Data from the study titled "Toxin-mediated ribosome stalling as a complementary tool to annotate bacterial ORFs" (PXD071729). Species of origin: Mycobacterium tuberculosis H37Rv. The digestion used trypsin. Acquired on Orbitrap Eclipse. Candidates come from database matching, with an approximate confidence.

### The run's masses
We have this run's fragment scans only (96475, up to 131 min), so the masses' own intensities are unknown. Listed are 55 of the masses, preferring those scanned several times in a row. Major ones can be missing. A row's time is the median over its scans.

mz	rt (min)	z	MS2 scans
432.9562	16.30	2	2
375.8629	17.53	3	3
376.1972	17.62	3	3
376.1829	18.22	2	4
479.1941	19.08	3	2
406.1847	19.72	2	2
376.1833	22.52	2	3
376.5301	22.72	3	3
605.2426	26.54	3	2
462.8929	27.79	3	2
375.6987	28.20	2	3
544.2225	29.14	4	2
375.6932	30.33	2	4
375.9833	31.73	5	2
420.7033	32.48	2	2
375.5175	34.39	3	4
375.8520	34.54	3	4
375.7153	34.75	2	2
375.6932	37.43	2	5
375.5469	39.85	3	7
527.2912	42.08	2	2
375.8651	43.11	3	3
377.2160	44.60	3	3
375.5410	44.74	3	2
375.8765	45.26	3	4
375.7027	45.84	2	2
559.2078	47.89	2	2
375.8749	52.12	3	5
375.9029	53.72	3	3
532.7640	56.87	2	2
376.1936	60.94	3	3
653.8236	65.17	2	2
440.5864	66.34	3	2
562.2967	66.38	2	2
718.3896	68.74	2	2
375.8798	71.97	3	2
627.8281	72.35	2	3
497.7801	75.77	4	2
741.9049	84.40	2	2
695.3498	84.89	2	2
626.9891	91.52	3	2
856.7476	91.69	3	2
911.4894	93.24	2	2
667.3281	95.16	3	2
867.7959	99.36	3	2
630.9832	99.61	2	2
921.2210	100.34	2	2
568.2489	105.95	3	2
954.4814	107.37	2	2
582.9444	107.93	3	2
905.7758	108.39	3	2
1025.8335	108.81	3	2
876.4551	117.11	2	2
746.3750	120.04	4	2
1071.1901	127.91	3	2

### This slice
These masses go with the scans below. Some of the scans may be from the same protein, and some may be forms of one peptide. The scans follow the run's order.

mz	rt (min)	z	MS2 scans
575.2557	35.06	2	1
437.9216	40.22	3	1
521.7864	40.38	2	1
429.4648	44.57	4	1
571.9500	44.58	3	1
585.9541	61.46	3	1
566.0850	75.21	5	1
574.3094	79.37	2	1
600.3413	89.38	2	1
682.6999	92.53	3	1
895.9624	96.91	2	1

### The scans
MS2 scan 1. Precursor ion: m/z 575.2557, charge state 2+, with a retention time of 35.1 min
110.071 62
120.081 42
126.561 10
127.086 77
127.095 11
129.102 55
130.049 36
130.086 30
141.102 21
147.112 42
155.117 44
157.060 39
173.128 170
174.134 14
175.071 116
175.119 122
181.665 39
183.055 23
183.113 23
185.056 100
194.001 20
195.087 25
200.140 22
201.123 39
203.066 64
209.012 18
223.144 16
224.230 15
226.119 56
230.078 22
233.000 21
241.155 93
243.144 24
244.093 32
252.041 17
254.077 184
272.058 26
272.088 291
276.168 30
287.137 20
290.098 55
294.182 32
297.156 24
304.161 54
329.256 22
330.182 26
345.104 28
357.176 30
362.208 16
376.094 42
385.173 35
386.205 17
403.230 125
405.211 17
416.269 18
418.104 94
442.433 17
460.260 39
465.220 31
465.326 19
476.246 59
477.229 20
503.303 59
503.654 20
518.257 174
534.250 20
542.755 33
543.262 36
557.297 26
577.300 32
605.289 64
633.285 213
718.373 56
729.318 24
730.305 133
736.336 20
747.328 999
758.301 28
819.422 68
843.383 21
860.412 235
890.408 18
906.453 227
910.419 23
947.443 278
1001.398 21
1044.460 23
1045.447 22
ID: DSSINDDVER [99%]
Source protein: UvrABC system protein B (uvrB, P9WFC7)
Ions assigned: 175.12 y1, 304.16 y2, 403.23 y3, 518.26 y4, 633.29 y5, 747.33 y6, 860.41 y7, 947.44 y8, 203.07 b2, 290.10 b3, 287.14 y2-NH3, 386.21 y3-NH3, 729.32 y6-H2O, 730.31 y6-NH3, 843.38 y7-NH3, 465.22 y8-H2O(2+), 185.06 b2-H2O, 272.09 b3-H2O, 385.17 b4-H2O, 175.07 a2, 173.13 SI-CO internal, 183.11 SI-H2O internal, 201.12 SI internal, 230.08 ND internal, 345.10 NDD internal

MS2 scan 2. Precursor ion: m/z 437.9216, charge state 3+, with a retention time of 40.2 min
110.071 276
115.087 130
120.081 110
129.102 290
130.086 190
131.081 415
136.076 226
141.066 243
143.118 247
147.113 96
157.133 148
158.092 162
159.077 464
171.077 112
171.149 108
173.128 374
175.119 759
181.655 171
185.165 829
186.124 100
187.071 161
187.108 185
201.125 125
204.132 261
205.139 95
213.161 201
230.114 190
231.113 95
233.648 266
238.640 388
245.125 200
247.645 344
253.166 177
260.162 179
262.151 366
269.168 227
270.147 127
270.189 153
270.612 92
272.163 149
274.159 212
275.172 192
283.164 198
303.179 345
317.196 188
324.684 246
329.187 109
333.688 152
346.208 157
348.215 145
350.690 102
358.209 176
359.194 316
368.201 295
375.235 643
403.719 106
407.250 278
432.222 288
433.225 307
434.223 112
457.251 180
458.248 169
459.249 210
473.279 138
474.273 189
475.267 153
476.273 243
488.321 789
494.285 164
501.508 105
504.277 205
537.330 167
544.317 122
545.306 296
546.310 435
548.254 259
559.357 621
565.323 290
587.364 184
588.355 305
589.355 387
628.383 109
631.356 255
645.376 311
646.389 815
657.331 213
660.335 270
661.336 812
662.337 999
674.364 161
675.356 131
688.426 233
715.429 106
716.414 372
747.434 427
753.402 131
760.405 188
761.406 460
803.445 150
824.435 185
ID: LRHSATSALLSR [99%]
Source protein: UvrABC system protein B (uvrB, P9WFC7)
Ions assigned: 175.12 y1, 262.15 y2, 375.24 y3, 488.32 y4, 559.36 y5, 646.39 y6, 747.43 y7, 270.19 b2, 407.25 b3, 204.13 b3(2+), 494.29 b4, 247.65 b4(2+), 565.32 b5, 283.16 b5(2+), 333.69 b6(2+), 753.40 b7, 824.44 b8, 158.09 y1-NH3, 245.13 y2-NH3, 358.21 y3-NH3, 628.38 y6-H2O, 253.17 b2-NH3, 476.27 b4-H2O, 238.64 b4-H2O(2+), 274.16 b5-H2O(2+), 324.68 b6-H2O(2+), 368.20 b7-H2O(2+), 403.72 b8-H2O(2+), 537.33 a5, 272.16 SAL internal, 110.07 imm H
Likely interfering peptide: SAAVLDAAR (2+), giving 159.08 b2, 230.11 b3, 317.20 y3, 432.22 y4, 545.31 y5

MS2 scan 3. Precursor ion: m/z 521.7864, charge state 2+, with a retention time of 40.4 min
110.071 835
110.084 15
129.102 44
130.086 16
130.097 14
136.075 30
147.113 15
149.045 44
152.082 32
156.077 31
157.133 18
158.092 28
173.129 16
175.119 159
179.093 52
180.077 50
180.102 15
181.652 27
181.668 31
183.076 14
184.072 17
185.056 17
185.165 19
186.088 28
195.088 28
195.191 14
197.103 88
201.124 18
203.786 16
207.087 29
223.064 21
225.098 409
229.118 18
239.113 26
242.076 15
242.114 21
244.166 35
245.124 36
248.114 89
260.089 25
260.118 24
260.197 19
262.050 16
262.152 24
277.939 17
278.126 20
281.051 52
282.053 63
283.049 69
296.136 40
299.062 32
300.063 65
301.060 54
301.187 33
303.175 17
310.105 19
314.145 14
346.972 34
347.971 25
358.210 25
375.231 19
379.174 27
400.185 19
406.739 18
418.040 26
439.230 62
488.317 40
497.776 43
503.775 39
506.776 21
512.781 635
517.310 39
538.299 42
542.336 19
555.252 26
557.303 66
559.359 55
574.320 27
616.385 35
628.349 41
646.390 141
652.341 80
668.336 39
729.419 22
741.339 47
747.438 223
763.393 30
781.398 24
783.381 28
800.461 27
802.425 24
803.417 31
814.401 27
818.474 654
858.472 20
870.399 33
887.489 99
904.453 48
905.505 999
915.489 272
Compared with scan 2, this peptide measures about 269.18 Da lighter. Shared peaks include that scan's y1, y2, y3, y4, y5, y6 and y7. Moved by the same mass: that scan's b4 to 225.10 (b2 here), b5 to 296.14 (b3 here), b8 to 555.25 (b6 here).
ID: HSATSALLSR [99%]
Source protein: UvrABC system protein B (uvrB, P9WFC7)
Ions assigned: 175.12 y1, 262.15 y2, 375.23 y3, 488.32 y4, 559.36 y5, 646.39 y6, 747.44 y7, 818.47 y8, 905.51 y9, 225.10 b2, 296.14 b3, 555.25 b6, 278.13 b6(2+), 668.34 b7, 158.09 y1-NH3, 245.12 y2-NH3, 358.21 y3-NH3, 542.34 y5-NH3, 729.42 y7-H2O, 800.46 y8-H2O, 887.49 y9-H2O, 207.09 b2-H2O, 379.17 b4-H2O, 197.10 a2, 512.78 precursor-H2O(2+), 173.13 LS-CO internal, 201.12 LS internal, 110.07 imm H

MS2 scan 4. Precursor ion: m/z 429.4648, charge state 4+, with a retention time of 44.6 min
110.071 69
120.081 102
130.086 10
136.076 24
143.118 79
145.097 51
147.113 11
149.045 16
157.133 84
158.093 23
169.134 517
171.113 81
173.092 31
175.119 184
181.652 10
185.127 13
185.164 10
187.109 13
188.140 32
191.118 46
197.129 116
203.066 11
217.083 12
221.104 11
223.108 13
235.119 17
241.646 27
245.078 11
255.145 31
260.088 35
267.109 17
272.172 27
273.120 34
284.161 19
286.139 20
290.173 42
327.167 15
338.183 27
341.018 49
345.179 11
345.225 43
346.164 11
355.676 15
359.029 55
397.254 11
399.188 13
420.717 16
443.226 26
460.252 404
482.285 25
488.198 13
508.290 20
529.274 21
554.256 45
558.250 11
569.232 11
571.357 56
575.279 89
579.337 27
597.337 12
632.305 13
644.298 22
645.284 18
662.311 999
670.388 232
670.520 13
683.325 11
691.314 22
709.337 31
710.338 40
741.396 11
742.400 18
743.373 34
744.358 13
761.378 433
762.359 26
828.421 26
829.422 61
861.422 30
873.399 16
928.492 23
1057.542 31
ID: AFATEHPVVAHSEYR at M+1 [90%]
Source protein: UvrABC system protein B (uvrB, P9WFC7)
Ions assigned: 175.12 y1, 338.18 y2, 554.26 y4, 691.31 y5, 346.16 y5(2+), 762.36 y6, 861.42 y7, 1057.54 y9, 529.27 y9(2+), 158.09 y1-NH3, 191.12 a2, 110.07 imm H, 120.08 imm F, 136.08 imm Y

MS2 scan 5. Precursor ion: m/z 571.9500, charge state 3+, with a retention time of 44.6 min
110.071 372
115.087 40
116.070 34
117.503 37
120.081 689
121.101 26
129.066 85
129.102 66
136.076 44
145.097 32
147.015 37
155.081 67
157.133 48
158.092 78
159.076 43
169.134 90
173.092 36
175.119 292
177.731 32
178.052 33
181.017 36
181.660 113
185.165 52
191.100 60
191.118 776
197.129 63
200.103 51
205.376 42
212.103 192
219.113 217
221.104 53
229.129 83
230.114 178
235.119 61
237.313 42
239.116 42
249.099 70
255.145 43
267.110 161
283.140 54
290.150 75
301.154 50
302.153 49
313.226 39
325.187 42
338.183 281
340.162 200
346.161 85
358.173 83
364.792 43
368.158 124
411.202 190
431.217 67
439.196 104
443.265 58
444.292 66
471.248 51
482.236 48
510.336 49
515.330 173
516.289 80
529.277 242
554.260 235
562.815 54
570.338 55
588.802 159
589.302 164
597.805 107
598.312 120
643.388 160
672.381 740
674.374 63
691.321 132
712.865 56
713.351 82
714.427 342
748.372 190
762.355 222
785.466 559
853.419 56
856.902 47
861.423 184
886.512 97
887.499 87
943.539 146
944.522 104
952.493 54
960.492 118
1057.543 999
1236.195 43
ID: AFATEHPVVAHSEYR [99%]
Source protein: UvrABC system protein B (uvrB, P9WFC7)
Ions assigned: 175.12 y1, 338.18 y2, 554.26 y4, 691.32 y5, 346.16 y5(2+), 762.36 y6, 861.42 y7, 431.22 y7(2+), 960.49 y8, 1057.54 y9, 529.28 y9(2+), 597.81 y10(2+), 748.37 y13(2+), 219.11 b2, 290.15 b3, 853.42 b8, 952.49 b9, 158.09 y1-NH3, 588.80 y10-H2O(2+), 191.12 a2, 145.10 AT-CO internal, 155.08 AT-H2O internal, 169.13 PV-CO internal, 173.09 AT internal, 197.13 PV internal, 235.12 HP internal, 239.12 EH-CO internal, 249.10 EH-H2O internal, 267.11 EH internal, 368.16 TEH internal, 439.20 ATEH internal, 110.07 imm H, 120.08 imm F, 136.08 imm Y, 589.30 y10-H2O(2+) M+1, 598.31 y10(2+) M+1
Likely interfering peptide: GAAGTAAQAAVVR (2+), giving 129.07 b2, 200.10 b3, 358.17 b5, 444.29 y4, 515.33 y5, 643.39 y6, 714.43 y7, 785.47 y8, 886.51 y9, 943.54 y10

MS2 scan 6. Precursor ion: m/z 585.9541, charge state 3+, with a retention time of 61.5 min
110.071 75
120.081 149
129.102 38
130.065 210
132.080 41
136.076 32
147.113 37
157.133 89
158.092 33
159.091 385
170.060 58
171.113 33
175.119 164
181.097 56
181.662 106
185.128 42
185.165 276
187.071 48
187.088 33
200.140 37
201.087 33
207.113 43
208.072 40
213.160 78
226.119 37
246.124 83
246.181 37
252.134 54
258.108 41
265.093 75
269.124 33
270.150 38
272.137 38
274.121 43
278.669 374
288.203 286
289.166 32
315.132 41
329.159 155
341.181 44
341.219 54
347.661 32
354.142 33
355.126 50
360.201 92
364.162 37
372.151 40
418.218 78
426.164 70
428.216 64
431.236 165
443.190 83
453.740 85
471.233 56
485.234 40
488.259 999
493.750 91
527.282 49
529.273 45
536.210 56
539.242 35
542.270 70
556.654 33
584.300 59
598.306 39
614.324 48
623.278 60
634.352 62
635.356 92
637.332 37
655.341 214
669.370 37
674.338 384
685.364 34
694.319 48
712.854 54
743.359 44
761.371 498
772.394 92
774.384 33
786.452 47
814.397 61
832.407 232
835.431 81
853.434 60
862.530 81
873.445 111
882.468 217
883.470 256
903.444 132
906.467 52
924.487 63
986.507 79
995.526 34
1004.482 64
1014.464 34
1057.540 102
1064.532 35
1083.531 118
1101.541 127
Against scan 5, the neutral mass is about 42.01 Da heavier. Recurring here: that scan's y1, y9 and y9(2+).
ID: [Acetyl]-AFATEHPVVAHSEYR [60%]
Source protein: UvrABC system protein B (uvrB, P9WFC7), if the peptide is right
Ions assigned: 175.12 y1, 1057.54 y9, 529.27 y9(2+), 712.85 y12(2+), 158.09 y1-NH3, 110.07 imm H, 120.08 imm F, 136.08 imm Y
Likely interfering peptide: LVQGGEAPTAASWGAANR (3+), giving 213.16 b2, 341.22 b3, 360.20 y3, 431.24 y4, 488.26 y5, 584.30 b6, 655.34 b7, 674.34 y6, 761.37 y7, 832.41 y8, 903.44 y9, 1101.54 y11

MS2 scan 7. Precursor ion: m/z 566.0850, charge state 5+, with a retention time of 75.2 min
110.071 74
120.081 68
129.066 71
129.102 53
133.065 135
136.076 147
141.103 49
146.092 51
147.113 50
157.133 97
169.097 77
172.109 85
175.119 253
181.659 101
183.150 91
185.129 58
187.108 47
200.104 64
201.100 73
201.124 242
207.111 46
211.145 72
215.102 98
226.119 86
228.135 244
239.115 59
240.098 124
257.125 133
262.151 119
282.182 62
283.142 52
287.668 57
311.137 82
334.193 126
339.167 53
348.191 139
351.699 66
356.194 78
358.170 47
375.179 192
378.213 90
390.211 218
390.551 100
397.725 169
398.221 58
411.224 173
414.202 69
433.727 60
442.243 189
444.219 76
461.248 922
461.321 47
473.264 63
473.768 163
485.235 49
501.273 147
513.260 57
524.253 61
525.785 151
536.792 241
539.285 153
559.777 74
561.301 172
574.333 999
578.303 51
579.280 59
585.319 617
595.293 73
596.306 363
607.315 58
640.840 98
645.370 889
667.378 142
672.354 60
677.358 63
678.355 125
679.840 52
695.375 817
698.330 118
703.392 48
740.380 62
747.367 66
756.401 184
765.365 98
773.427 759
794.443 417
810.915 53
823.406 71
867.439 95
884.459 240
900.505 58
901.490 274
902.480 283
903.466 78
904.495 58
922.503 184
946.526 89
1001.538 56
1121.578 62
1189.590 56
ID: AGGHFEVVSPHAPAGDQPAAIDELERR [90%]
Source protein: UvrABC system protein B (uvrB, P9WFC7)
Ions assigned: 175.12 y1, 351.70 y5(2+), 1001.54 y8, 501.27 y8(2+), 536.79 y9(2+), 585.32 y10(2+), 390.55 y10(3+), 129.07 b2, 698.33 b7, 559.78 b11(2+), 1189.59 b12, 595.29 b12(2+), 765.37 b16(2+), 640.84 y11-NH3(2+), 810.92 y15-NH3(2+), 110.07 imm H, 120.08 imm F

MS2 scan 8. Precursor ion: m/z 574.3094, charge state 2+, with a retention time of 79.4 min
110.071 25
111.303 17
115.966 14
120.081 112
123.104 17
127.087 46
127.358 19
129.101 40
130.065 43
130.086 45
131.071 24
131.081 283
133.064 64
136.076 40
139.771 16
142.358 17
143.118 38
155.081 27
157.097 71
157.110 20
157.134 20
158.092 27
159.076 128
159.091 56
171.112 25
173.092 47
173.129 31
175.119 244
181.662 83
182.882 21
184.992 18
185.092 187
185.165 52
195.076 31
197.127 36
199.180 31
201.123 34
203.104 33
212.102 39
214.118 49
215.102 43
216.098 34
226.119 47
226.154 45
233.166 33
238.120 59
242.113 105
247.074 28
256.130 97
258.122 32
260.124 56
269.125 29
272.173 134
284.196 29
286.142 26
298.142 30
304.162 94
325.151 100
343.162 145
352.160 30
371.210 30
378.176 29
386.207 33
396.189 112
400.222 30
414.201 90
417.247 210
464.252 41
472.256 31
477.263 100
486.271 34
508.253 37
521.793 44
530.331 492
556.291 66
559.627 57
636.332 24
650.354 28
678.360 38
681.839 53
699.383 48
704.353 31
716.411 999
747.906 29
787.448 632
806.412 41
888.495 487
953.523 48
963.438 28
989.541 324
ID: SATTAWLIER [99%]
Source protein: UvrABC system protein B (uvrB, P9WFC7)
Ions assigned: 175.12 y1, 304.16 y2, 417.25 y3, 530.33 y4, 716.41 y5, 787.45 y6, 888.50 y7, 989.54 y8, 159.08 b2, 260.12 b3, 157.11 y1-H2O, 158.09 y1-NH3, 400.22 y3-NH3, 699.38 y5-NH3, 486.27 y8-H2O(2+), 521.79 y9-H2O(2+), 242.11 b3-H2O, 343.16 b4-H2O, 414.20 b5-H2O, 131.08 a2, 155.08 AT-H2O internal, 173.09 AT internal, 185.09 TT-H2O internal, 203.10 TT internal, 258.12 AW internal, 371.21 AWL internal, 472.26 TAWL internal, 159.09 imm W

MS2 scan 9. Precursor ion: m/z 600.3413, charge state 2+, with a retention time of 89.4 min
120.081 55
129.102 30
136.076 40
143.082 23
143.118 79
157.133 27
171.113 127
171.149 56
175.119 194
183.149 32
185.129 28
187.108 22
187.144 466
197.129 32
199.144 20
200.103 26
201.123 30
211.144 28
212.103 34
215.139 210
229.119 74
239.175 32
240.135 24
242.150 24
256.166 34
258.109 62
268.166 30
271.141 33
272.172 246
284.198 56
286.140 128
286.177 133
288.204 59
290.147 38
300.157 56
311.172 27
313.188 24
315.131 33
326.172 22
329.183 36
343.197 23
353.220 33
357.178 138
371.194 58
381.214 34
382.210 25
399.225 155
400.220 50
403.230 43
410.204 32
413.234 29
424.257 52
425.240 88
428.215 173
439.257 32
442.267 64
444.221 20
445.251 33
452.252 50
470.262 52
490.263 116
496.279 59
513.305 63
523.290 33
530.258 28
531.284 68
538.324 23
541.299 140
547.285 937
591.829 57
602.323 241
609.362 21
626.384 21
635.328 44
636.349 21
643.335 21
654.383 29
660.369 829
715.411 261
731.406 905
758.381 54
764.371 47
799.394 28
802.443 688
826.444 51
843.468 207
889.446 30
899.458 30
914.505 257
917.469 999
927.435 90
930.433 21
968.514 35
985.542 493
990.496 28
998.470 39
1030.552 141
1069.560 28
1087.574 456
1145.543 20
ID: TLAAQLANELR [99%]
Source protein: UvrABC system protein B (uvrB, P9WFC7)
Ions assigned: 175.12 y1, 288.20 y2, 531.28 y4, 602.32 y5, 715.41 y6, 843.47 y7, 914.51 y8, 985.54 y9, 215.14 b2, 286.18 b3, 400.22 y3-NH3, 826.44 y7-NH3, 413.23 y7-H2O(2+), 968.51 y9-NH3, 541.30 y10-NH3(2+), 197.13 b2-H2O, 268.17 b3-H2O, 187.14 a2, 591.83 precursor-NH3(2+), 256.17 LAA internal, 271.14 AAQ internal, 313.19 AQL internal, 315.13 ANE internal, 357.18 NEL internal, 428.22 LANE internal
Likely interfering peptide: LGLDAALGSIDR (2+), giving 171.11 b2, 284.20 b3, 290.15 y2, 399.23 b4, 403.23 y3, 470.26 b5, 490.26 y4, 547.29 y5, 654.38 b7, 660.37 y6, 731.41 y7, 802.44 y8, 917.47 y9, 1030.55 y10, 1087.57 y11

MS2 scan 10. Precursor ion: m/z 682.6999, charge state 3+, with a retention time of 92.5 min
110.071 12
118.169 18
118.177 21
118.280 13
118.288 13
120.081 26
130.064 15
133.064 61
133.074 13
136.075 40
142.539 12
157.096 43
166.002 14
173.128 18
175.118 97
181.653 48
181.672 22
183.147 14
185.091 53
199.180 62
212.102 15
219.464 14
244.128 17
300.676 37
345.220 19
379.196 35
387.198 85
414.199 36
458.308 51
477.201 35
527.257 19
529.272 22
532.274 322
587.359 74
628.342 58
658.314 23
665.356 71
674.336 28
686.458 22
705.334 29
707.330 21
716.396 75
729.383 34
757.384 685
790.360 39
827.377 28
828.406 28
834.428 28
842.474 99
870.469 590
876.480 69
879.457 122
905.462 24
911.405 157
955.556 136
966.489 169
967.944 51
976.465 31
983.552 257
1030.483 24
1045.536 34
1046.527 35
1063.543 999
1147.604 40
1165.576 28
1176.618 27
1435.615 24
ID: VRGDTVEIIPSYEELAVR [99%]
Source protein: UvrABC system protein B (uvrB, P9WFC7)
Ions assigned: 175.12 y1, 458.31 y4, 716.40 y6, 879.46 y7, 966.49 y8, 1063.54 y9, 532.27 y9(2+), 1176.62 y10, 529.27 b5, 628.34 b6, 757.38 b7, 379.20 b7(2+), 870.47 b8, 983.55 b9, 1045.54 y9-H2O, 120.08 b2-NH3(2+), 842.47 a8, 955.56 a9, 157.10 PS-CO internal, 185.09 PS internal, 477.20 PSYE internal, 136.08 imm Y

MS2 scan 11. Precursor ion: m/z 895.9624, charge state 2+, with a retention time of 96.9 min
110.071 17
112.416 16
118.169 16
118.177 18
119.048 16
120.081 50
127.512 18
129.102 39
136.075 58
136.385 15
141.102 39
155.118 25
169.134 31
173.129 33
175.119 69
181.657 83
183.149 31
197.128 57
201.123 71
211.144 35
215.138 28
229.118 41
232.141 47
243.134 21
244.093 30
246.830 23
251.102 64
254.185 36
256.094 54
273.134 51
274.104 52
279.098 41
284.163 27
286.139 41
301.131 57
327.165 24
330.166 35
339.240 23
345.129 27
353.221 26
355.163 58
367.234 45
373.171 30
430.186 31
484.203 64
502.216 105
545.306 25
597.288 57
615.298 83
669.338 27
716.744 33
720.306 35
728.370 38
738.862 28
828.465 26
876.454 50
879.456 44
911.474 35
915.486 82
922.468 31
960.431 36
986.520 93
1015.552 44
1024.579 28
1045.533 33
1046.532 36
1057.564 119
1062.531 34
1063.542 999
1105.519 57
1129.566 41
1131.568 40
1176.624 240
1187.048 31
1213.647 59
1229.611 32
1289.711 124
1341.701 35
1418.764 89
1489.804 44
Relative to scan 10, this peptide measures about 255.17 Da lighter. Recurring here: scan 10's y1, y7, y9 and y10. Shifted by that mass: that scan's b5 to 274.10 (b3 here), b6 to 373.17 (b4 here), b7 to 502.22 (b5 here), b8 to 615.30 (b6 here).
ID: GDTVEIIPSYEELAVR [90%]
Source protein: UvrABC system protein B (uvrB, P9WFC7)
Ions assigned: 175.12 y1, 879.46 y7, 1063.54 y9, 1176.62 y10, 1289.71 y11, 1418.76 y12, 274.10 b3, 373.17 b4, 502.22 b5, 615.30 b6, 1045.53 y9-H2O, 256.09 b3-H2O, 355.16 b4-H2O, 484.20 b5-H2O, 597.29 b6-H2O, 173.13 TV-CO internal, 183.15 IP-CO internal, 201.12 TV internal, 211.14 IP internal, 215.14 EI-CO internal, 229.12 VE internal, 243.13 EI internal, 251.10 SY internal, 330.17 TVE internal, 136.08 imm Y, 1046.53 y9-H2O M+1

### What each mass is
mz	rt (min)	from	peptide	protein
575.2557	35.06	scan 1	DSSINDDVER	uvrB
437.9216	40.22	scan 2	LRHSATSALLSR	uvrB
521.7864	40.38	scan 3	HSATSALLSR	uvrB
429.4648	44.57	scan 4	AFATEHPVVAHSEYR at M+1	uvrB
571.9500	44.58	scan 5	AFATEHPVVAHSEYR	uvrB
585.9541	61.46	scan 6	[Acetyl]-AFATEHPVVAHSEYR (uncertain)	uvrB, if the peptide is right
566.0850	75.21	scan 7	AGGHFEVVSPHAPAGDQPAAIDELERR	uvrB
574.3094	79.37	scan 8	SATTAWLIER	uvrB
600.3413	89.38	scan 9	TLAAQLANELR	uvrB
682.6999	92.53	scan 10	VRGDTVEIIPSYEELAVR	uvrB
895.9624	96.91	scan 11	GDTVEIIPSYEELAVR	uvrB

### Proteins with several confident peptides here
- Scans 1, 2, 3, 4, 5, 7, 8, 9, 10 and 11: 9 peptides of UvrABC system protein B (uvrB, P9WFC7). These scans cover residues 2-16, 24-50, 69-78, 91-101, 135-156 and 218-235 of its 719 residues. Scan 6 may belong here too.